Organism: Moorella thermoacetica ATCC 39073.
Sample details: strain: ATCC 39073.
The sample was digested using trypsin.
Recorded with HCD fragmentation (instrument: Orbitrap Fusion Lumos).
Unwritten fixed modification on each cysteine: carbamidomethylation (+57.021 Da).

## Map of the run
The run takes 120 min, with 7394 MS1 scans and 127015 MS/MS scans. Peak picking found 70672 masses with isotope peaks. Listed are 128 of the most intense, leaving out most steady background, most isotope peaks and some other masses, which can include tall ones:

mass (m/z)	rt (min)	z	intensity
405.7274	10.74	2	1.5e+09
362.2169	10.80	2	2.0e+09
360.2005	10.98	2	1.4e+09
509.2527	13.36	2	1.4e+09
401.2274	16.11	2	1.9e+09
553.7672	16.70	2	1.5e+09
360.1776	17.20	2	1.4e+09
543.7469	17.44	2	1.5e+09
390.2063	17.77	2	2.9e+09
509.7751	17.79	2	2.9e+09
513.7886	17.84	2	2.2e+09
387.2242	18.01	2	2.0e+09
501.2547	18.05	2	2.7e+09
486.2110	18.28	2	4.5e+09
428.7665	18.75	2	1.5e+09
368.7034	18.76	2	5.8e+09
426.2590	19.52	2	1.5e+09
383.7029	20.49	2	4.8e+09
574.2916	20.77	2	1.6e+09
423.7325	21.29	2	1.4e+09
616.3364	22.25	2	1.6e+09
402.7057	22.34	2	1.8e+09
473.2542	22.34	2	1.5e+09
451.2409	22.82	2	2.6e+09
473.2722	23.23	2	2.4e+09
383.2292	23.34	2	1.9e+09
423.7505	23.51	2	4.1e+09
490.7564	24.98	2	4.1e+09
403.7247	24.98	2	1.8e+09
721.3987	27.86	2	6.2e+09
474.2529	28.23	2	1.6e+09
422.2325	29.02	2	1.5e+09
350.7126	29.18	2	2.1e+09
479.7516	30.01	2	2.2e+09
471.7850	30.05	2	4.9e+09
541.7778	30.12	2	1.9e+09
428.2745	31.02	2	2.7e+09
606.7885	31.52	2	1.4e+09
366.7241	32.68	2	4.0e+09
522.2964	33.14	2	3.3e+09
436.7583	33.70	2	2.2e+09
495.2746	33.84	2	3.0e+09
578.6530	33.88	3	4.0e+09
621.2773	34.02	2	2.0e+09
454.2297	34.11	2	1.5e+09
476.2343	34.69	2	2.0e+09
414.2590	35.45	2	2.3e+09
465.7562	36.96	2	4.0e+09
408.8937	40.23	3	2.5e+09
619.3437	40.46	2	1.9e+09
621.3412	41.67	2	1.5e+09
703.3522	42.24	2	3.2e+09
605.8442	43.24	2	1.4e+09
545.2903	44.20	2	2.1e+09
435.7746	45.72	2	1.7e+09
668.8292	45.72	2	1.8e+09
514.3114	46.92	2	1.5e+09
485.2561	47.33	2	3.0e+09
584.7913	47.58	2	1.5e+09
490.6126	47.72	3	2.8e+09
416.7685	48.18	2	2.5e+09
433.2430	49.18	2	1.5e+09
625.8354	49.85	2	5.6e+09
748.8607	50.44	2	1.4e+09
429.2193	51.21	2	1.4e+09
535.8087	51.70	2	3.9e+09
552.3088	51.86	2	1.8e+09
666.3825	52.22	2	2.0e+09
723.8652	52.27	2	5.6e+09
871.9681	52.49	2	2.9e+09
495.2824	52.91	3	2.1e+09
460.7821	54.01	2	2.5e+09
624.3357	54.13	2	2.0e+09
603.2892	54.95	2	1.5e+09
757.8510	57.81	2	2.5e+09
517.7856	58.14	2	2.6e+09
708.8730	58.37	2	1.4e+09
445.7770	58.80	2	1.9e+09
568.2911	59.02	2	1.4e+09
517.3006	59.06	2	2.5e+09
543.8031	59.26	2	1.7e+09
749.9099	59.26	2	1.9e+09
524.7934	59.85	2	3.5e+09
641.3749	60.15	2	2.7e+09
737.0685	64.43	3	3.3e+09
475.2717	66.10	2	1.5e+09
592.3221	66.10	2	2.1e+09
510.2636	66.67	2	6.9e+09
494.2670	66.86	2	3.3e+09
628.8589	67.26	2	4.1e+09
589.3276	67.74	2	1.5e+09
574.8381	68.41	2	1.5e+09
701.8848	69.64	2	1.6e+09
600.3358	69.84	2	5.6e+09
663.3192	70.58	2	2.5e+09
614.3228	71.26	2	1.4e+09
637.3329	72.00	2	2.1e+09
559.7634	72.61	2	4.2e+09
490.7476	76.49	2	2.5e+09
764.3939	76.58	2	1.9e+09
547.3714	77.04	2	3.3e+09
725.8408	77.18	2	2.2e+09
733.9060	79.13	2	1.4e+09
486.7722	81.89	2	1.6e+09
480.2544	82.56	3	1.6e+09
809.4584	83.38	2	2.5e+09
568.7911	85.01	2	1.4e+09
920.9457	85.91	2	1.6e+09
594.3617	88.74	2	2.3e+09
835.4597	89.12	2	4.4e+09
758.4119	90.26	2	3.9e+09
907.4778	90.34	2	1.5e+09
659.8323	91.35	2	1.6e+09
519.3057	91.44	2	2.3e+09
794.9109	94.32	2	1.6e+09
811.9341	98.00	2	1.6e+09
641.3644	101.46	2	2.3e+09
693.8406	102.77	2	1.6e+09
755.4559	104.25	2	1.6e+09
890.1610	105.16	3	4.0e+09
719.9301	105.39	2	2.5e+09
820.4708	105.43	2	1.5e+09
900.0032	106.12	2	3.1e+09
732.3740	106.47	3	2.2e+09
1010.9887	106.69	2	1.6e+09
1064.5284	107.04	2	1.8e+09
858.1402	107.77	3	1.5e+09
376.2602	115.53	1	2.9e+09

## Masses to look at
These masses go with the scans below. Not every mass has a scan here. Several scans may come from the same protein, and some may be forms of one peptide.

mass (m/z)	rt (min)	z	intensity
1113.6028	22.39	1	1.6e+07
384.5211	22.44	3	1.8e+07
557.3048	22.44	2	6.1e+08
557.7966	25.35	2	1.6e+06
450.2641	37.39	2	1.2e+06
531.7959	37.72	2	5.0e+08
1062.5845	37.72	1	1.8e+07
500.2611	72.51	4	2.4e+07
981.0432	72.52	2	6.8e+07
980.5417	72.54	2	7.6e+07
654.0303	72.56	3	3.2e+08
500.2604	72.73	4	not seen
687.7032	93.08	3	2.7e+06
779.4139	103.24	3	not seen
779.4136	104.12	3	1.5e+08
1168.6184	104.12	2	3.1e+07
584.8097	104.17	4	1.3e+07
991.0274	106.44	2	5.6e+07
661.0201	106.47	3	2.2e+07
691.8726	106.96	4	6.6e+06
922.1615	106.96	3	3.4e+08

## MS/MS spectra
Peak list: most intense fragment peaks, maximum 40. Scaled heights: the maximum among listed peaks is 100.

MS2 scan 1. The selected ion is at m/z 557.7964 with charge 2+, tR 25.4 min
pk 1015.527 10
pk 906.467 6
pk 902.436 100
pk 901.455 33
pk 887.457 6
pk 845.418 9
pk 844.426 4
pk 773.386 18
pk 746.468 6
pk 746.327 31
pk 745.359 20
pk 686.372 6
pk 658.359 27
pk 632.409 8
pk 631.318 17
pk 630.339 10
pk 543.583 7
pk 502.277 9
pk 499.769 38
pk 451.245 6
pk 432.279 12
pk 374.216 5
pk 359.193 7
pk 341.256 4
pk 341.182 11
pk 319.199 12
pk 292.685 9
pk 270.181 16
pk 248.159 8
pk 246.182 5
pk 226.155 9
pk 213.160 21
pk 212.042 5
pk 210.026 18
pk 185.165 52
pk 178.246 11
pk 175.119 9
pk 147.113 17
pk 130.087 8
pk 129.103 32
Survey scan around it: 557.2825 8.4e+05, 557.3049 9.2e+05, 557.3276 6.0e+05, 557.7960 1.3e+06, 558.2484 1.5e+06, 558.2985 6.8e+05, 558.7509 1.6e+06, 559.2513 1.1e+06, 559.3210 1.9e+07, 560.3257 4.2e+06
Proposed peptide: VLGVDQ(+0.98)QAQR, 0.75
Assignments:
pk 1015.527 10 = y(9)
pk 906.467 6 = unassigned
pk 902.436 100 = y(8)
pk 901.455 33 = unassigned
pk 887.457 6 = unassigned
pk 845.418 9 = y(7)
pk 844.426 4 = unassigned
pk 773.386 18 = unassigned
pk 746.468 6 = unassigned
pk 746.327 31 = unassigned
pk 745.359 20 = unassigned
pk 686.372 6 = unassigned
pk 658.359 27 = unassigned
pk 632.409 8 = unassigned
pk 631.318 17 = y(5)
pk 630.339 10 = unassigned
pk 543.583 7 = unassigned
pk 502.277 9 = y(4)
pk 499.769 38 = unassigned
pk 451.245 6 = unassigned
pk 432.279 12 = unassigned
pk 374.216 5 = y(3)
pk 359.193 7 = unassigned
pk 341.256 4 = unassigned
pk 341.182 11 = unassigned
pk 319.199 12 = unassigned
pk 292.685 9 = unassigned
pk 270.181 16 = b(3)
pk 248.159 8 = unassigned
pk 246.182 5 = unassigned
pk 226.155 9 = unassigned
pk 213.160 21 = b(2)
pk 212.042 5 = unassigned
pk 210.026 18 = unassigned
pk 185.165 52 = a(2)
pk 178.246 11 = unassigned
pk 175.119 9 = y(1)
pk 147.113 17 = unassigned
pk 130.087 8 = unassigned
pk 129.103 32 = unassigned

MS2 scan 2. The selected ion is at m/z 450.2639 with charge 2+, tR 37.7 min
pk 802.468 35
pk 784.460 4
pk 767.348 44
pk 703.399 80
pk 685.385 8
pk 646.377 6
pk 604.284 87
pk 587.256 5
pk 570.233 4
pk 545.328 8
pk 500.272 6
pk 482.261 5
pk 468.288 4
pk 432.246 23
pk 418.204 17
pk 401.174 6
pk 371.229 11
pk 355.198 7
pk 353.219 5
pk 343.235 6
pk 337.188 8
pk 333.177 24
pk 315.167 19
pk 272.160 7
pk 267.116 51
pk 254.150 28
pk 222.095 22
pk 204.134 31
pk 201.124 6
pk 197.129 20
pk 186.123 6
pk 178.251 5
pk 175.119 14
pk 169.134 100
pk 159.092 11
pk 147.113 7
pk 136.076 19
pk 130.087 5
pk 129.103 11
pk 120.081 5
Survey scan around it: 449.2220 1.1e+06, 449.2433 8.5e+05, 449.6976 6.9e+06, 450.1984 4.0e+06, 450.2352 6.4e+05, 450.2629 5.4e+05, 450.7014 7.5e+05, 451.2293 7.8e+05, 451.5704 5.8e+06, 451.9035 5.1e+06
Proposed peptide: PVGTIVEGK, 0.99
Assignments:
pk 802.468 35 = y(8)
pk 784.460 4 = y(8)-H2O
pk 767.348 44 = unassigned
pk 703.399 80 = y(7)
pk 685.385 8 = y(7)-H2O
pk 646.377 6 = y(6)
pk 604.284 87 = unassigned
pk 587.256 5 = unassigned
pk 570.233 4 = unassigned
pk 545.328 8 = y(5)
pk 500.272 6 = unassigned
pk 482.261 5 = unassigned
pk 468.288 4 = unassigned
pk 432.246 23 = y(4)
pk 418.204 17 = unassigned
pk 401.174 6 = unassigned
pk 371.229 11 = int(VGTI)
pk 355.198 7 = b(4)
pk 353.219 5 = unassigned
pk 343.235 6 = unassigned
pk 337.188 8 = b(4)-H2O
pk 333.177 24 = y(3)
pk 315.167 19 = y(3)-H2O
pk 272.160 7 = int(GTI)
pk 267.116 51 = unassigned
pk 254.150 28 = b(3)
pk 222.095 22 = unassigned
pk 204.134 31 = y(2)
pk 201.124 6 = unassigned
pk 197.129 20 = b(2)
pk 186.123 6 = y(2)-H2O
pk 178.251 5 = unassigned
pk 175.119 14 = unassigned
pk 169.134 100 = a(2)
pk 159.092 11 = unassigned
pk 147.113 7 = y(1)
pk 136.076 19 = unassigned
pk 130.087 5 = y(1)-NH3
pk 129.103 11 = y(1)-H2O
pk 120.081 5 = unassigned

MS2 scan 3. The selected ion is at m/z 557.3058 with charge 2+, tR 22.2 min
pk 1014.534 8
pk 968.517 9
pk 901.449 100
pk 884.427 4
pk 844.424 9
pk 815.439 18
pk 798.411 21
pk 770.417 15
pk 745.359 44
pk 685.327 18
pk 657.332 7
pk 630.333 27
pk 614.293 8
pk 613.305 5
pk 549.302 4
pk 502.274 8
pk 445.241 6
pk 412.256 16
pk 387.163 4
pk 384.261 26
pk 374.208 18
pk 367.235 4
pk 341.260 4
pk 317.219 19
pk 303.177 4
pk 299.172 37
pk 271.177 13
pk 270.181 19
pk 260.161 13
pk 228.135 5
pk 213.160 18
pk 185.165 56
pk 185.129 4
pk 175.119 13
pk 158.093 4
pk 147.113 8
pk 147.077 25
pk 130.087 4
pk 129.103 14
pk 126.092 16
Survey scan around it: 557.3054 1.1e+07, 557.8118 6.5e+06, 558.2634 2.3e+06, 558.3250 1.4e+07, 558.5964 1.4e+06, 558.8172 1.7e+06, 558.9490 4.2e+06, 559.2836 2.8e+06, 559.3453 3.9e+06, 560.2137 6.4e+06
Proposed peptide: VLGVDQQAQR, 0.99
Assignments:
pk 1014.534 8 = y(9)
pk 968.517 9 = unassigned
pk 901.449 100 = y(8)
pk 884.427 4 = y(8)-NH3
pk 844.424 9 = y(7)
pk 815.439 18 = unassigned
pk 798.411 21 = unassigned
pk 770.417 15 = unassigned
pk 745.359 44 = y(6)
pk 685.327 18 = unassigned
pk 657.332 7 = unassigned
pk 630.333 27 = y(5)
pk 614.293 8 = unassigned
pk 613.305 5 = y(5)-NH3
pk 549.302 4 = unassigned
pk 502.274 8 = y(4)
pk 445.241 6 = unassigned
pk 412.256 16 = unassigned
pk 387.163 4 = unassigned
pk 384.261 26 = unassigned
pk 374.208 18 = unassigned
pk 367.235 4 = unassigned
pk 341.260 4 = unassigned
pk 317.219 19 = unassigned
pk 303.177 4 = y(2)
pk 299.172 37 = unassigned
pk 271.177 13 = unassigned
pk 270.181 19 = b(3)
pk 260.161 13 = unassigned
pk 228.135 5 = unassigned
pk 213.160 18 = b(2)
pk 185.165 56 = a(2)
pk 185.129 4 = unassigned
pk 175.119 13 = y(1)
pk 158.093 4 = y(1)-NH3
pk 147.113 8 = unassigned
pk 147.077 25 = unassigned
pk 130.087 4 = unassigned
pk 129.103 14 = unassigned
pk 126.092 16 = unassigned

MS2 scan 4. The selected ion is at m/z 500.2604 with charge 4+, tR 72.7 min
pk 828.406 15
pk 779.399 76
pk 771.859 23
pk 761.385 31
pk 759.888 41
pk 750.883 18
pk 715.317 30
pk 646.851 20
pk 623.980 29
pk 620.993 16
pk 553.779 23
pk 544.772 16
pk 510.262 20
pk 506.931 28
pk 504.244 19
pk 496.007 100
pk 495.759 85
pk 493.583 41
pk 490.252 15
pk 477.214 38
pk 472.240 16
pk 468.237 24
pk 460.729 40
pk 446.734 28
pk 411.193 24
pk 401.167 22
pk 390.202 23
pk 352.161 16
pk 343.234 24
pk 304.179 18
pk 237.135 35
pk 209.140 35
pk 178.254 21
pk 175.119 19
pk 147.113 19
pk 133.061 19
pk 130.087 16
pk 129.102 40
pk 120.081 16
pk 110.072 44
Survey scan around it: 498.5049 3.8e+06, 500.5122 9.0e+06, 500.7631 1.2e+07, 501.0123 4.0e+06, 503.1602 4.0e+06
Proposed peptide: HVDKPEDVVSIGDIIPVK with a calcium ion in place of two protons (+37.947 Da); the site is not settled, 0.90
Assignments:
pk 828.406 15 = b(15)(2+)
pk 779.399 76 = y(7)
pk 771.859 23 = b(14)(2+)
pk 761.385 31 = y(7)-H2O
pk 759.888 41 = y(14)(2+)
pk 750.883 18 = y(14)-H2O(2+)
pk 715.317 30 = b(13)(2+)
pk 646.851 20 = unassigned
pk 623.980 29 = unassigned
pk 620.993 16 = y(17)(3+)
pk 553.779 23 = b(10)(2+)
pk 544.772 16 = b(10)-H2O(2+)
pk 510.262 20 = b(9)(2+)
pk 506.931 28 = unassigned
pk 504.244 19 = unassigned
pk 496.007 100 = precursor-NH3(4+)
pk 495.759 85 = precursor-H2O(4+)
pk 493.583 41 = unassigned
pk 490.252 15 = unassigned
pk 477.214 38 = b(13)(3+)
pk 472.240 16 = unassigned
pk 468.237 24 = unassigned
pk 460.729 40 = b(8)(2+)
pk 446.734 28 = unassigned
pk 411.193 24 = b(7)(2+)
pk 401.167 22 = unassigned
pk 390.202 23 = y(7)(2+)
pk 352.161 16 = b(3)
pk 343.234 24 = y(3)
pk 304.179 18 = unassigned
pk 237.135 35 = b(2)
pk 209.140 35 = a(2)
pk 178.254 21 = unassigned
pk 175.119 19 = unassigned
pk 147.113 19 = y(1)
pk 133.061 19 = unassigned
pk 130.087 16 = y(1)-NH3
pk 129.102 40 = y(1)-H2O
pk 120.081 16 = unassigned
pk 110.072 44 = H immonium

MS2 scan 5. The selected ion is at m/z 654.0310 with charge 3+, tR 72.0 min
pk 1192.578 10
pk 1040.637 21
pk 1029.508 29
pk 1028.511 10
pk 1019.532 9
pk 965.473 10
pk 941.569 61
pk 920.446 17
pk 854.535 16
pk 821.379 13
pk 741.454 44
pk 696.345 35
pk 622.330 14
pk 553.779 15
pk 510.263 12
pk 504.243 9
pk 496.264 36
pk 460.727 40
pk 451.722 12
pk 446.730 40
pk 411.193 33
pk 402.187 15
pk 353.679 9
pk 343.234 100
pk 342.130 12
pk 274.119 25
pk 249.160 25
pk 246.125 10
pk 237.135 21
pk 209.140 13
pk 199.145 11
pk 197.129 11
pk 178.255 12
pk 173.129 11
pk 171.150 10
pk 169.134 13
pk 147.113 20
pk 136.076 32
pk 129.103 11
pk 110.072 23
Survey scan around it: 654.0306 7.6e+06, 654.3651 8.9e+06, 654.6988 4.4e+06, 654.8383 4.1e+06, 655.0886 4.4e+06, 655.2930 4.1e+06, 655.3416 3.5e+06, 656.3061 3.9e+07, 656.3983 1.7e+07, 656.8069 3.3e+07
Against scan 4, the neutral mass is about 37.94 Da lighter. The peaks in common include scan 4's b(2), b(7)(2+), b(8)(2+), b(9)(2+), b(10)(2+), y(1) and y(3). Moved by the same mass, divided by the ion's charge: scan 4's b(13)(2+) to 696.345, y(7) to 741.454.
Proposed peptide: HVDKPEDVVSIGDIIPVK, 0.99
Assignments:
pk 1192.578 10 = unassigned
pk 1040.637 21 = y(10)
pk 1029.508 29 = unassigned
pk 1028.511 10 = unassigned
pk 1019.532 9 = unassigned
pk 965.473 10 = unassigned
pk 941.569 61 = y(9)
pk 920.446 17 = b(8)
pk 854.535 16 = y(8)
pk 821.379 13 = b(7)
pk 741.454 44 = y(7)
pk 696.345 35 = b(13)(2+)
pk 622.330 14 = unassigned
pk 553.779 15 = b(10)(2+)
pk 510.263 12 = b(9)(2+)
pk 504.243 9 = unassigned
pk 496.264 36 = unassigned
pk 460.727 40 = b(8)(2+)
pk 451.722 12 = b(8)-H2O(2+)
pk 446.730 40 = unassigned
pk 411.193 33 = b(7)(2+)
pk 402.187 15 = b(7)-H2O(2+)
pk 353.679 9 = b(6)(2+)
pk 343.234 100 = y(3)
pk 342.130 12 = int(PED)
pk 274.119 25 = unassigned
pk 249.160 25 = unassigned
pk 246.125 10 = unassigned
pk 237.135 21 = b(2)
pk 209.140 13 = a(2)
pk 199.145 11 = int(VV)
pk 197.129 11 = int(PV)
pk 178.255 12 = unassigned
pk 173.129 11 = unassigned
pk 171.150 10 = int(VV-CO)
pk 169.134 13 = int(PV-CO)
pk 147.113 20 = y(1)
pk 136.076 32 = unassigned
pk 129.103 11 = y(1)-H2O
pk 110.072 23 = H immonium

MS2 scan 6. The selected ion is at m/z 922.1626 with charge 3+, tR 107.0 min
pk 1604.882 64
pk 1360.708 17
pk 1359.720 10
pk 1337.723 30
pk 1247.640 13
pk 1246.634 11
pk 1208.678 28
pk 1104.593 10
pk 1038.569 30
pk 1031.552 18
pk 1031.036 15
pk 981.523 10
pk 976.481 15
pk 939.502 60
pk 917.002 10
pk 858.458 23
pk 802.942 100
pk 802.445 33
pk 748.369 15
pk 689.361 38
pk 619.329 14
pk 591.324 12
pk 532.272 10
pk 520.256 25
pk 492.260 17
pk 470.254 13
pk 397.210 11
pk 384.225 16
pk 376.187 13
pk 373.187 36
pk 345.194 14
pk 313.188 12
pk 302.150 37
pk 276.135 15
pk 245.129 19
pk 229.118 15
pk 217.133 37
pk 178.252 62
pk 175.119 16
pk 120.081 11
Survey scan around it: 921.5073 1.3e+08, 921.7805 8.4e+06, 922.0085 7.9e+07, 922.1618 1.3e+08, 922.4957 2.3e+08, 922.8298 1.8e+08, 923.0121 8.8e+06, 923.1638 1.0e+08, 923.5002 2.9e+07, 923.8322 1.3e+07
Proposed peptide: LAPFGAFVEVEPGIEGLVHISQLADR, 0.99
Assignments:
pk 1604.882 64 = y(15)
pk 1360.708 17 = unassigned
pk 1359.720 10 = unassigned
pk 1337.723 30 = y(12)
pk 1247.640 13 = unassigned
pk 1246.634 11 = unassigned
pk 1208.678 28 = y(11)
pk 1104.593 10 = y(20)(2+)
pk 1038.569 30 = y(9)
pk 1031.552 18 = b(10)
pk 1031.036 15 = unassigned
pk 981.523 10 = y(18)(2+)
pk 976.481 15 = unassigned
pk 939.502 60 = y(8)
pk 917.002 10 = y(17)(2+)
pk 858.458 23 = y(16)-H2O(2+)
pk 802.942 100 = y(15)(2+)
pk 802.445 33 = y(7)
pk 748.369 15 = unassigned
pk 689.361 38 = y(6)
pk 619.329 14 = int(PFGAFV)
pk 591.324 12 = unassigned
pk 532.272 10 = unassigned
pk 520.256 25 = int(PFGAF)
pk 492.260 17 = unassigned
pk 470.254 13 = y(8)(2+)
pk 397.210 11 = int(EPGI)
pk 384.225 16 = unassigned
pk 376.187 13 = int(FVE)
pk 373.187 36 = int(APFG)
pk 345.194 14 = unassigned
pk 313.188 12 = int(QLA)
pk 302.150 37 = int(PFG)
pk 276.135 15 = int(FGA)
pk 245.129 19 = int(PF)
pk 229.118 15 = int(VE)
pk 217.133 37 = int(PF-CO)
pk 178.252 62 = unassigned
pk 175.119 16 = y(1)
pk 120.081 11 = F immonium

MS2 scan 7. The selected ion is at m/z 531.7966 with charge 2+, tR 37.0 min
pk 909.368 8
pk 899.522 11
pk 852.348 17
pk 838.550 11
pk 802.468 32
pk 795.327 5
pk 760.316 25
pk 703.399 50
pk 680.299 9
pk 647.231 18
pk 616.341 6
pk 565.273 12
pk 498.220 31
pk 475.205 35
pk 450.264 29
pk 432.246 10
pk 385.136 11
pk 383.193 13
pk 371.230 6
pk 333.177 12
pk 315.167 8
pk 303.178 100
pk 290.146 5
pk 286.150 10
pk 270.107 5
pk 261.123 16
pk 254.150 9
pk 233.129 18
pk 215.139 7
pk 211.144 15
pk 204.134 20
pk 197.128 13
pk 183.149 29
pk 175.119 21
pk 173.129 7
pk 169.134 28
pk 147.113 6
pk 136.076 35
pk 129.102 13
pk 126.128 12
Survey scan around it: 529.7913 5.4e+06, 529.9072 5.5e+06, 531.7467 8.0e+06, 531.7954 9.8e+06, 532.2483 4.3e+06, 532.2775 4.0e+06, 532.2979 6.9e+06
Relative to scan 2, this peptide measures about 163.07 Da heavier. Recurring here: scan 2's y(1), y(2), y(3), y(4), y(7) and y(8).
Proposed peptide: YPVGTIVEGK, 0.99
Assignments:
pk 909.368 8 = unassigned
pk 899.522 11 = y(9)
pk 852.348 17 = unassigned
pk 838.550 11 = unassigned
pk 802.468 32 = y(8)
pk 795.327 5 = unassigned
pk 760.316 25 = unassigned
pk 703.399 50 = y(7)
pk 680.299 9 = unassigned
pk 647.231 18 = unassigned
pk 616.341 6 = unassigned
pk 565.273 12 = unassigned
pk 498.220 31 = unassigned
pk 475.205 35 = unassigned
pk 450.264 29 = y(9)(2+)
pk 432.246 10 = y(4)
pk 385.136 11 = unassigned
pk 383.193 13 = unassigned
pk 371.230 6 = int(VGTI)
pk 333.177 12 = y(3)
pk 315.167 8 = y(3)-H2O
pk 303.178 100 = unassigned
pk 290.146 5 = unassigned
pk 286.150 10 = unassigned
pk 270.107 5 = unassigned
pk 261.123 16 = b(2)
pk 254.150 9 = int(PVG)
pk 233.129 18 = a(2)
pk 215.139 7 = unassigned
pk 211.144 15 = unassigned
pk 204.134 20 = y(2)
pk 197.128 13 = unassigned
pk 183.149 29 = unassigned
pk 175.119 21 = unassigned
pk 173.129 7 = unassigned
pk 169.134 28 = unassigned
pk 147.113 6 = y(1)
pk 136.076 35 = Y immonium
pk 129.102 13 = y(1)-H2O
pk 126.128 12 = unassigned

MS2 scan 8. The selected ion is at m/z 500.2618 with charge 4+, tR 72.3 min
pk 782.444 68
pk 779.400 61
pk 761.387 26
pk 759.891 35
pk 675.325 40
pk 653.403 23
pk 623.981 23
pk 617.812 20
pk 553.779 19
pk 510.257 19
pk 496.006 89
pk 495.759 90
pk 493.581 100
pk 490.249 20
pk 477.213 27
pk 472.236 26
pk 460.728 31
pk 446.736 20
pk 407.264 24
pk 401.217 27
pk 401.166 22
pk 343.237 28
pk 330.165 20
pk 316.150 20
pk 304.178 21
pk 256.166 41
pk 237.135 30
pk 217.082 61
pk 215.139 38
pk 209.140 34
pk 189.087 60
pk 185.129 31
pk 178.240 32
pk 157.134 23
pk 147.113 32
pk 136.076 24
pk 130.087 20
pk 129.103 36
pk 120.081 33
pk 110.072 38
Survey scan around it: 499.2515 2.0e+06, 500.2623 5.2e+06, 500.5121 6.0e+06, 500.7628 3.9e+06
The same precursor as scan 4 and at about the same time. Shared peaks include that scan's b(8)(2+), b(9)(2+), b(10)(2+), b(13)(3+), y(1), y(3), y(7) and y(14)(2+).
Proposed peptide: HVDKPEDVVSIGDIIPVK, carrying a calcium ion in place of two protons (+37.947 Da) at an undetermined site, 0.90
Assignments:
pk 782.444 68 = unassigned
pk 779.400 61 = y(7)
pk 761.387 26 = y(7)-H2O
pk 759.891 35 = y(14)(2+)
pk 675.325 40 = unassigned
pk 653.403 23 = unassigned
pk 623.981 23 = unassigned
pk 617.812 20 = unassigned
pk 553.779 19 = b(10)(2+)
pk 510.257 19 = b(9)(2+)
pk 496.006 89 = precursor-NH3(4+)
pk 495.759 90 = precursor-H2O(4+)
pk 493.581 100 = unassigned
pk 490.249 20 = unassigned
pk 477.213 27 = b(13)(3+)
pk 472.236 26 = unassigned
pk 460.728 31 = b(8)(2+)
pk 446.736 20 = unassigned
pk 407.264 24 = unassigned
pk 401.217 27 = unassigned
pk 401.166 22 = unassigned
pk 343.237 28 = y(3)
pk 330.165 20 = unassigned
pk 316.150 20 = unassigned
pk 304.178 21 = unassigned
pk 256.166 41 = unassigned
pk 237.135 30 = b(2)
pk 217.082 61 = unassigned
pk 215.139 38 = unassigned
pk 209.140 34 = a(2)
pk 189.087 60 = unassigned
pk 185.129 31 = unassigned
pk 178.240 32 = unassigned
pk 157.134 23 = unassigned
pk 147.113 32 = y(1)
pk 136.076 24 = unassigned
pk 130.087 20 = y(1)-NH3
pk 129.103 36 = y(1)-H2O
pk 120.081 33 = unassigned
pk 110.072 38 = H immonium

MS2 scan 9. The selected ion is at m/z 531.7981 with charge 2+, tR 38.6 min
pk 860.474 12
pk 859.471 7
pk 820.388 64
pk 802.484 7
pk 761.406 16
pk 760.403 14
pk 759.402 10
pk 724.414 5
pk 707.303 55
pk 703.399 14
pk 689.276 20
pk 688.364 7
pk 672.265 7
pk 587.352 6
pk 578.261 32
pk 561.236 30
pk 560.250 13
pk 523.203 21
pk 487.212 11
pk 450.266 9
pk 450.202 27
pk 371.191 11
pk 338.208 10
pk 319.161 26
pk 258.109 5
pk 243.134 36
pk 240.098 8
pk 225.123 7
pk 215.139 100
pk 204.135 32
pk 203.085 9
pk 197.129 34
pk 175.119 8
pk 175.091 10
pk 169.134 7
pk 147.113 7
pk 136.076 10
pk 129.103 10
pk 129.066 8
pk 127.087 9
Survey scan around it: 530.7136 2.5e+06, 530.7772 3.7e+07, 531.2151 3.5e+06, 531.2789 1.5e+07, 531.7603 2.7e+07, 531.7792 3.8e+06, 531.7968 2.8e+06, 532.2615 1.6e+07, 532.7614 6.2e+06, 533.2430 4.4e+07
Same precursor as scan 7, but 2 min later. Shared peaks include that scan's y(1), y(2), y(7) and y(9)(2+).
Proposed peptide: YPVGTIVEGK, 0.90
Assignments:
pk 860.474 12 = unassigned
pk 859.471 7 = unassigned
pk 820.388 64 = unassigned
pk 802.484 7 = unassigned
pk 761.406 16 = unassigned
pk 760.403 14 = unassigned
pk 759.402 10 = unassigned
pk 724.414 5 = unassigned
pk 707.303 55 = unassigned
pk 703.399 14 = y(7)
pk 689.276 20 = unassigned
pk 688.364 7 = unassigned
pk 672.265 7 = unassigned
pk 587.352 6 = unassigned
pk 578.261 32 = unassigned
pk 561.236 30 = unassigned
pk 560.250 13 = unassigned
pk 523.203 21 = unassigned
pk 487.212 11 = unassigned
pk 450.266 9 = y(9)(2+)
pk 450.202 27 = unassigned
pk 371.191 11 = unassigned
pk 338.208 10 = unassigned
pk 319.161 26 = unassigned
pk 258.109 5 = unassigned
pk 243.134 36 = unassigned
pk 240.098 8 = unassigned
pk 225.123 7 = unassigned
pk 215.139 100 = unassigned
pk 204.135 32 = y(2)
pk 203.085 9 = unassigned
pk 197.129 34 = unassigned
pk 175.119 8 = unassigned
pk 175.091 10 = unassigned
pk 169.134 7 = unassigned
pk 147.113 7 = y(1)
pk 136.076 10 = Y immonium
pk 129.103 10 = y(1)-H2O
pk 129.066 8 = unassigned
pk 127.087 9 = unassigned
Apparently also in the isolation window: EILEQMDGK, charge 2, m/z 531.76; its peaks: b(2) 243.134, y(3) 319.161, y(4) 450.202, y(5) 578.261, y(6) 707.303, y(7) 820.388

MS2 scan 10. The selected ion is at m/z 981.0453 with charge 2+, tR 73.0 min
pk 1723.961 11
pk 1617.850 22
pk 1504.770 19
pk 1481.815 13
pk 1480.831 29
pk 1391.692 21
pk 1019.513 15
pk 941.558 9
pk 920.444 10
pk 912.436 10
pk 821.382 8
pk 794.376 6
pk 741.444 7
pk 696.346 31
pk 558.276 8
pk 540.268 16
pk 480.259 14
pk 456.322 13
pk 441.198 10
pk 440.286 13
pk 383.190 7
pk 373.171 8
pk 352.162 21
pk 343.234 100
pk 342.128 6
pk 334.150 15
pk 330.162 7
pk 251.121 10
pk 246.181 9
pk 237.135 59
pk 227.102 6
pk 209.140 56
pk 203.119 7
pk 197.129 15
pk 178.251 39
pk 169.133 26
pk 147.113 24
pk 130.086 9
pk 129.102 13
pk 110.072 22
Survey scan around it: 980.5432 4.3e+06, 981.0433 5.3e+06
Proposed peptide: HVDKPEDVVSIGDIIPVK as its M+1 isotope, 0.99
Assignments:
pk 1723.961 11 = y(16)
pk 1617.850 22 = b(15)
pk 1504.770 19 = b(14)
pk 1481.815 13 = unassigned
pk 1480.831 29 = y(14)
pk 1391.692 21 = b(13)
pk 1019.513 15 = b(9)
pk 941.558 9 = y(9)
pk 920.444 10 = b(8)
pk 912.436 10 = unassigned
pk 821.382 8 = b(7)
pk 794.376 6 = unassigned
pk 741.444 7 = y(7)
pk 696.346 31 = b(13)(2+)
pk 558.276 8 = unassigned
pk 540.268 16 = int(PEDVV)
pk 480.259 14 = b(4)
pk 456.322 13 = y(4)
pk 441.198 10 = int(PEDV)
pk 440.286 13 = unassigned
pk 383.190 7 = unassigned
pk 373.171 8 = int(SIGD)
pk 352.162 21 = b(3)
pk 343.234 100 = y(3)
pk 342.128 6 = int(PED)
pk 334.150 15 = b(3)-H2O
pk 330.162 7 = unassigned
pk 251.121 10 = unassigned
pk 246.181 9 = y(2)
pk 237.135 59 = b(2)
pk 227.102 6 = int(PE)
pk 209.140 56 = a(2)
pk 203.119 7 = unassigned
pk 197.129 15 = int(PV)
pk 178.251 39 = unassigned
pk 169.133 26 = int(PV-CO)
pk 147.113 24 = y(1)
pk 130.086 9 = y(1)-NH3
pk 129.102 13 = y(1)-H2O
pk 110.072 22 = H immonium

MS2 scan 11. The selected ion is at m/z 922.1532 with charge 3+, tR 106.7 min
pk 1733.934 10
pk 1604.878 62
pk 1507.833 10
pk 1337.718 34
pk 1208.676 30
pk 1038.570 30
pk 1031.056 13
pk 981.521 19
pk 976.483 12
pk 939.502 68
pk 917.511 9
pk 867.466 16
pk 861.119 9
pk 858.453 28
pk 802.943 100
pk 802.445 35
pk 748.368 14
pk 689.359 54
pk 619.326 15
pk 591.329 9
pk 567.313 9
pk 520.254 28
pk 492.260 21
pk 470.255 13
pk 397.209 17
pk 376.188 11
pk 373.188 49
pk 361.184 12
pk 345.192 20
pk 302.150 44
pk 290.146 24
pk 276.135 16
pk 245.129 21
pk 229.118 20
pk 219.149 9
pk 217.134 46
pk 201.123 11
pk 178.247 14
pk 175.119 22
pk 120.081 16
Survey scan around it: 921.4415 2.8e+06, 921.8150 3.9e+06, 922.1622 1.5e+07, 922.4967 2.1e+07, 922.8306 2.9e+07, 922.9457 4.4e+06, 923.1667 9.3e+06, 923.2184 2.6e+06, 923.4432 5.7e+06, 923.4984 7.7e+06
The same precursor as scan 6 and at about the same time. The peaks in common include that scan's y(8), y(8)(2+), y(9), y(11), y(12), y(15), y(15)(2+) and y(18)(2+).
Proposed peptide: LAPFGAFVEVEPGIEGLVHISQLADR, 0.90
Assignments:
pk 1733.934 10 = y(16)
pk 1604.878 62 = y(15)
pk 1507.833 10 = y(14)
pk 1337.718 34 = y(12)
pk 1208.676 30 = y(11)
pk 1038.570 30 = y(9)
pk 1031.056 13 = y(19)(2+)
pk 981.521 19 = y(18)(2+)
pk 976.483 12 = unassigned
pk 939.502 68 = y(8)
pk 917.511 9 = unassigned
pk 867.466 16 = y(16)(2+)
pk 861.119 9 = unassigned
pk 858.453 28 = y(16)-H2O(2+)
pk 802.943 100 = y(15)(2+)
pk 802.445 35 = y(7)
pk 748.368 14 = unassigned
pk 689.359 54 = y(6)
pk 619.326 15 = int(PFGAFV)
pk 591.329 9 = unassigned
pk 567.313 9 = int(PGIEGL)
pk 520.254 28 = int(PFGAF)
pk 492.260 21 = unassigned
pk 470.255 13 = y(8)(2+)
pk 397.209 17 = int(EPGI)
pk 376.188 11 = int(FVE)
pk 373.188 49 = int(APFG)
pk 361.184 12 = y(3)
pk 345.192 20 = unassigned
pk 302.150 44 = int(PFG)
pk 290.146 24 = y(2)
pk 276.135 16 = int(FGA)
pk 245.129 21 = int(PF)
pk 229.118 20 = int(VE)
pk 219.149 9 = unassigned
pk 217.134 46 = int(PF-CO)
pk 201.123 11 = int(IS)
pk 178.247 14 = unassigned
pk 175.119 22 = y(1)
pk 120.081 16 = F immonium

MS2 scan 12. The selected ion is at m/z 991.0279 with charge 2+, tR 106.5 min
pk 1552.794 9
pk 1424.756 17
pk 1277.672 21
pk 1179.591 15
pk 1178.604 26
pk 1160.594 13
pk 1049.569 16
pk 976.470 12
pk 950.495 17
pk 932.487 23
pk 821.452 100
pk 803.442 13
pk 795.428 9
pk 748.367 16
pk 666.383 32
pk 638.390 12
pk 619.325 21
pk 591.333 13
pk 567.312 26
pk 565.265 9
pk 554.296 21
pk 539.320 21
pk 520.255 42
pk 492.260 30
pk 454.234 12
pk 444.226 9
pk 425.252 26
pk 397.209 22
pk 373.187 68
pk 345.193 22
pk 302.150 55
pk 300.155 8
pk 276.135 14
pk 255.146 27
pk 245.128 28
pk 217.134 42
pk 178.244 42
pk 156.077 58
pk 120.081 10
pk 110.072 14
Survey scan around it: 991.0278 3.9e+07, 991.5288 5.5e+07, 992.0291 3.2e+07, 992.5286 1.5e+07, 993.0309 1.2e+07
Relative to scan 6, this peptide measures about 783.42 Da lighter. Moved by the same mass: scan 6's y(8) to 156.077 (y(1) here), y(9) to 255.146 (y(2) here), y(11) to 425.252 (y(4) here), y(12) to 554.296 (y(5) here), y(15) to 821.452 (y(8) here).
Proposed peptide: LAPFGAFVEVEPGIEGLVH, 0.99
Assignments:
pk 1552.794 9 = y(15)
pk 1424.756 17 = y(13)
pk 1277.672 21 = y(12)
pk 1179.591 15 = unassigned
pk 1178.604 26 = y(11)
pk 1160.594 13 = b(11)
pk 1049.569 16 = y(10)
pk 976.470 12 = unassigned
pk 950.495 17 = y(9)
pk 932.487 23 = b(9)
pk 821.452 100 = y(8)
pk 803.442 13 = b(8)
pk 795.428 9 = unassigned
pk 748.367 16 = unassigned
pk 666.383 32 = unassigned
pk 638.390 12 = unassigned
pk 619.325 21 = int(PFGAFV)
pk 591.333 13 = unassigned
pk 567.312 26 = int(PGIEGL)
pk 565.265 9 = unassigned
pk 554.296 21 = y(5)
pk 539.320 21 = unassigned
pk 520.255 42 = int(PFGAF)
pk 492.260 30 = unassigned
pk 454.234 12 = unassigned
pk 444.226 9 = unassigned
pk 425.252 26 = y(4)
pk 397.209 22 = int(EPGI)
pk 373.187 68 = int(APFG)
pk 345.193 22 = unassigned
pk 302.150 55 = int(PFG)
pk 300.155 8 = int(GIE)
pk 276.135 14 = int(FGA)
pk 255.146 27 = y(2)
pk 245.128 28 = int(PF)
pk 217.134 42 = int(PF-CO)
pk 178.244 42 = unassigned
pk 156.077 58 = y(1)
pk 120.081 10 = F immonium
pk 110.072 14 = H immonium

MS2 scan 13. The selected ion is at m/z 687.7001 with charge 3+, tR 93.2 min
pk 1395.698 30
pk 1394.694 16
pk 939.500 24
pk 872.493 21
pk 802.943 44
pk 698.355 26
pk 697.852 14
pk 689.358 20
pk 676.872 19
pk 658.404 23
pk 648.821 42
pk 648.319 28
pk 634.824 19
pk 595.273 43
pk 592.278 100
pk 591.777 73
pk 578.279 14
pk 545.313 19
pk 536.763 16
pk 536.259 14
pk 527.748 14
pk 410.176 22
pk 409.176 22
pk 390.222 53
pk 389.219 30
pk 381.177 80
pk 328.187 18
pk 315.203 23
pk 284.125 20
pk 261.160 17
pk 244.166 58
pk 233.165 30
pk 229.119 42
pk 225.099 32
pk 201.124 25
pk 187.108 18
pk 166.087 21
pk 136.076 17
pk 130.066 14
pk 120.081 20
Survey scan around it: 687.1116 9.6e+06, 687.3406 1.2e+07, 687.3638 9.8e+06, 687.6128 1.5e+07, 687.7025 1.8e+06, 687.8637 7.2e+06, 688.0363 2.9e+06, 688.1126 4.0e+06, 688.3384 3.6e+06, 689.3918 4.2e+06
Against scan 11, this peptide measures about 703.36 Da lighter. Recurring here: scan 11's y(6), y(8) and y(15)(2+).
Proposed peptide: VEVEPGIEGLVHISQLADR, 0.80
Assignments:
pk 1395.698 30 = unassigned
pk 1394.694 16 = unassigned
pk 939.500 24 = y(8)
pk 872.493 21 = unassigned
pk 802.943 44 = y(15)(2+)
pk 698.355 26 = unassigned
pk 697.852 14 = unassigned
pk 689.358 20 = y(6)
pk 676.872 19 = unassigned
pk 658.404 23 = unassigned
pk 648.821 42 = unassigned
pk 648.319 28 = unassigned
pk 634.824 19 = unassigned
pk 595.273 43 = unassigned
pk 592.278 100 = unassigned
pk 591.777 73 = unassigned
pk 578.279 14 = unassigned
pk 545.313 19 = unassigned
pk 536.763 16 = unassigned
pk 536.259 14 = unassigned
pk 527.748 14 = unassigned
pk 410.176 22 = unassigned
pk 409.176 22 = unassigned
pk 390.222 53 = unassigned
pk 389.219 30 = unassigned
pk 381.177 80 = unassigned
pk 328.187 18 = b(3)
pk 315.203 23 = unassigned
pk 284.125 20 = unassigned
pk 261.160 17 = unassigned
pk 244.166 58 = unassigned
pk 233.165 30 = unassigned
pk 229.119 42 = b(2)
pk 225.099 32 = unassigned
pk 201.124 25 = a(2)
pk 187.108 18 = unassigned
pk 166.087 21 = unassigned
pk 136.076 17 = unassigned
pk 130.066 14 = unassigned
pk 120.081 20 = unassigned

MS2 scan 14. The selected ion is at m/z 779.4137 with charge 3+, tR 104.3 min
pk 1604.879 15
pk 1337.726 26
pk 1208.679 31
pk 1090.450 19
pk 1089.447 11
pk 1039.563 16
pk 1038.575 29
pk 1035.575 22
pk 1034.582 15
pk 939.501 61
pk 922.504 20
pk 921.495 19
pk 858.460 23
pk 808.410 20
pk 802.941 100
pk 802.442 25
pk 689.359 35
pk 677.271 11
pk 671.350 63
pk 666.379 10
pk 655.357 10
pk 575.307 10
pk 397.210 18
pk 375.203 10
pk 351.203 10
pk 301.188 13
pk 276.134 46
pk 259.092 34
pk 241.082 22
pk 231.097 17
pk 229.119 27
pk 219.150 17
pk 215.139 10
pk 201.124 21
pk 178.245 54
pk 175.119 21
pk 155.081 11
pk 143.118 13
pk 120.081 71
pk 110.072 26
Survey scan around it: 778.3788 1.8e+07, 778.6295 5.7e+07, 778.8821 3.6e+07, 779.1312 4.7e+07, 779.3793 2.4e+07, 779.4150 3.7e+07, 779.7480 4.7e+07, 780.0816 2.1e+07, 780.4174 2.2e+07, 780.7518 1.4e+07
Against scan 11, the neutral mass is about 428.22 Da lighter. The peaks in common include that scan's y(6), y(7), y(8), y(9), y(11), y(12), y(15) and y(15)(2+).
Proposed peptide: GAFVEVEPGIEGLVHISQLADR, 0.90
Assignments:
pk 1604.879 15 = y(15)
pk 1337.726 26 = y(12)
pk 1208.679 31 = y(11)
pk 1090.450 19 = unassigned
pk 1089.447 11 = unassigned
pk 1039.563 16 = unassigned
pk 1038.575 29 = y(9)
pk 1035.575 22 = unassigned
pk 1034.582 15 = unassigned
pk 939.501 61 = y(8)
pk 922.504 20 = y(8)-H2O M+1
pk 921.495 19 = y(8)-H2O
pk 858.460 23 = y(16)-H2O(2+)
pk 808.410 20 = unassigned
pk 802.941 100 = y(15)(2+)
pk 802.442 25 = y(7)
pk 689.359 35 = y(6)
pk 677.271 11 = unassigned
pk 671.350 63 = y(6)-H2O
pk 666.379 10 = unassigned
pk 655.357 10 = unassigned
pk 575.307 10 = unassigned
pk 397.210 18 = int(EPGI)
pk 375.203 10 = b(4)
pk 351.203 10 = unassigned
pk 301.188 13 = unassigned
pk 276.134 46 = b(3)
pk 259.092 34 = unassigned
pk 241.082 22 = unassigned
pk 231.097 17 = unassigned
pk 229.119 27 = int(VE)
pk 219.150 17 = unassigned
pk 215.139 10 = unassigned
pk 201.124 21 = int(IS)
pk 178.245 54 = unassigned
pk 175.119 21 = y(1)
pk 155.081 11 = int(PG)
pk 143.118 13 = unassigned
pk 120.081 71 = F immonium
pk 110.072 26 = H immonium

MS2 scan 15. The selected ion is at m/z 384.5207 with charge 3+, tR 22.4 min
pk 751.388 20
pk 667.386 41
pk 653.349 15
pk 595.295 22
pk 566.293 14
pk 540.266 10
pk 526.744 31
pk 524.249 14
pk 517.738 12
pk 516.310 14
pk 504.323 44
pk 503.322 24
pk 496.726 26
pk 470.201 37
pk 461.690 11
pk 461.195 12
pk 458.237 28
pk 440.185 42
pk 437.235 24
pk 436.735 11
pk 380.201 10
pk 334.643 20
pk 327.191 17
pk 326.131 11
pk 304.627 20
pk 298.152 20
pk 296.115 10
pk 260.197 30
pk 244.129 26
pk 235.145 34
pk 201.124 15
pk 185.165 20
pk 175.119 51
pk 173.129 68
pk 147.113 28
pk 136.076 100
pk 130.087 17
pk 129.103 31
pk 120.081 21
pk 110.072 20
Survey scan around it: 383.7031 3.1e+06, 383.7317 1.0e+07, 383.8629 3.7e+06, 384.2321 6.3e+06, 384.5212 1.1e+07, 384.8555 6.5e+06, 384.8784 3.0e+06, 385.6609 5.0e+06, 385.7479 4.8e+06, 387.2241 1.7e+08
Proposed peptide: VLGVDQQAQR plus a calcium ion in place of two protons (+37.947 Da), site not determined, 0.35
Assignments:
pk 751.388 20 = unassigned
pk 667.386 41 = unassigned
pk 653.349 15 = unassigned
pk 595.295 22 = unassigned
pk 566.293 14 = unassigned
pk 540.266 10 = unassigned
pk 526.744 31 = y(9)(2+)
pk 524.249 14 = unassigned
pk 517.738 12 = y(9)-H2O(2+)
pk 516.310 14 = unassigned
pk 504.323 44 = unassigned
pk 503.322 24 = unassigned
pk 496.726 26 = unassigned
pk 470.201 37 = y(8)(2+)
pk 461.690 11 = y(8)-NH3(2+)
pk 461.195 12 = y(8)-H2O(2+)
pk 458.237 28 = unassigned
pk 440.185 42 = unassigned
pk 437.235 24 = unassigned
pk 436.735 11 = unassigned
pk 380.201 10 = unassigned
pk 334.643 20 = unassigned
pk 327.191 17 = unassigned
pk 326.131 11 = unassigned
pk 304.627 20 = unassigned
pk 298.152 20 = unassigned
pk 296.115 10 = unassigned
pk 260.197 30 = unassigned
pk 244.129 26 = unassigned
pk 235.145 34 = unassigned
pk 201.124 15 = unassigned
pk 185.165 20 = a(2)
pk 175.119 51 = y(1)
pk 173.129 68 = unassigned
pk 147.113 28 = unassigned
pk 136.076 100 = unassigned
pk 130.087 17 = unassigned
pk 129.103 31 = unassigned
pk 120.081 21 = unassigned
pk 110.072 20 = unassigned

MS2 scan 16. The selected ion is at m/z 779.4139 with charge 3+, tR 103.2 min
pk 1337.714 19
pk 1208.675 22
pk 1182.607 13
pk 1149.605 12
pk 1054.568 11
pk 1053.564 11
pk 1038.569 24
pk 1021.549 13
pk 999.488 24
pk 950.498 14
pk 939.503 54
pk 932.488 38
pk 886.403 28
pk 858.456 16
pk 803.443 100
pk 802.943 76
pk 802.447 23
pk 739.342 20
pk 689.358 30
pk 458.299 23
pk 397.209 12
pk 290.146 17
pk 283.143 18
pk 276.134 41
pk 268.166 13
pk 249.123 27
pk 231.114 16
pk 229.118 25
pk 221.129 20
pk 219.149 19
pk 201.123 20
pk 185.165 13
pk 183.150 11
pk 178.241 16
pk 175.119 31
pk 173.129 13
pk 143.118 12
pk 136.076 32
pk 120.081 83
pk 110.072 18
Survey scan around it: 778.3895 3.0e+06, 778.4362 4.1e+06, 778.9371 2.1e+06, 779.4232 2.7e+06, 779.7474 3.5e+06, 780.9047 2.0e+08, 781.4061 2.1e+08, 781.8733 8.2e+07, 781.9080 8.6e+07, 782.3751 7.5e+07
The same precursor as scan 14. Shared peaks include that scan's y(1), y(6), y(7), y(8), y(9), y(11), y(12) and y(15)(2+).
Proposed peptide: GAFVEVEPGIEGLVHISQLADR, 0.90
Assignments:
pk 1337.714 19 = y(12)
pk 1208.675 22 = y(11)
pk 1182.607 13 = unassigned
pk 1149.605 12 = unassigned
pk 1054.568 11 = unassigned
pk 1053.564 11 = unassigned
pk 1038.569 24 = y(9)
pk 1021.549 13 = y(9)-NH3
pk 999.488 24 = unassigned
pk 950.498 14 = unassigned
pk 939.503 54 = y(8)
pk 932.488 38 = unassigned
pk 886.403 28 = unassigned
pk 858.456 16 = y(16)-H2O(2+)
pk 803.443 100 = y(15)(2+) M+1
pk 802.943 76 = y(15)(2+)
pk 802.447 23 = y(7)
pk 739.342 20 = unassigned
pk 689.358 30 = y(6)
pk 458.299 23 = unassigned
pk 397.209 12 = int(EPGI)
pk 290.146 17 = y(2)
pk 283.143 18 = unassigned
pk 276.134 41 = b(3)
pk 268.166 13 = int(PGI)
pk 249.123 27 = unassigned
pk 231.114 16 = unassigned
pk 229.118 25 = int(VE)
pk 221.129 20 = unassigned
pk 219.149 19 = unassigned
pk 201.123 20 = int(IS)
pk 185.165 13 = unassigned
pk 183.150 11 = unassigned
pk 178.241 16 = unassigned
pk 175.119 31 = y(1)
pk 173.129 13 = int(IS-CO)
pk 143.118 12 = unassigned
pk 136.076 32 = unassigned
pk 120.081 83 = F immonium
pk 110.072 18 = H immonium

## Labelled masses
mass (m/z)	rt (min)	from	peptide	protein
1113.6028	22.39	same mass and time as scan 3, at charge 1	VLGVDQQAQR	ispH
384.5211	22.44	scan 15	VLGVDQQAQR with a calcium ion in place of two protons (+37.947 Da) (unlocalised) (only a guess)	ispH, if the peptide is right
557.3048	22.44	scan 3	VLGVDQQAQR	ispH
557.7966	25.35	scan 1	VLGVDQ(+0.98)QAQR (uncertain)	ispH, if the peptide is right
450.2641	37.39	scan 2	PVGTIVEGK	ispH
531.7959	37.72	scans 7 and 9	YPVGTIVEGK	ispH
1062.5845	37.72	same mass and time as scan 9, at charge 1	YPVGTIVEGK	ispH
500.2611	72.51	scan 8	HVDKPEDVVSIGDIIPVK plus a calcium ion in place of two protons (+37.947 Da), site not determined	ispH
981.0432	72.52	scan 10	HVDKPEDVVSIGDIIPVK as its M+1 isotope	ispH
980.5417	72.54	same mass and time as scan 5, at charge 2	HVDKPEDVVSIGDIIPVK	ispH
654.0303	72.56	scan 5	HVDKPEDVVSIGDIIPVK	ispH
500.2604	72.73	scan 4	HVDKPEDVVSIGDIIPVK with a calcium ion in place of two protons (+37.947 Da) (unlocalised)	ispH
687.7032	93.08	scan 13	VEVEPGIEGLVHISQLADR (uncertain)	ispH, if the peptide is right
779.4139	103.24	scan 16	GAFVEVEPGIEGLVHISQLADR	ispH
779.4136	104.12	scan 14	GAFVEVEPGIEGLVHISQLADR	ispH
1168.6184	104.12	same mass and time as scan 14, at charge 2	GAFVEVEPGIEGLVHISQLADR	ispH
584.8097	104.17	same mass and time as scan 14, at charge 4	GAFVEVEPGIEGLVHISQLADR	ispH
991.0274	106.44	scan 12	LAPFGAFVEVEPGIEGLVH	ispH
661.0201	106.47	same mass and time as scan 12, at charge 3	LAPFGAFVEVEPGIEGLVH	ispH
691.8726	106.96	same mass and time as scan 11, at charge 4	LAPFGAFVEVEPGIEGLVHISQLADR	ispH
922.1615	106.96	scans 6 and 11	LAPFGAFVEVEPGIEGLVHISQLADR	ispH

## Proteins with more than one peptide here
- Scans 2, 3, 4, 5, 6, 7, 8, 9, 10, 11, 12, 14 and 16: 7 peptides of 4-hydroxy-3-methylbut-2-enyl diphosphate reductase (ispH, Q2RIU7). These scans cover residues 620-629 and 633-686 of its 736 residues. Scans 1, 13 and 15 may belong here too.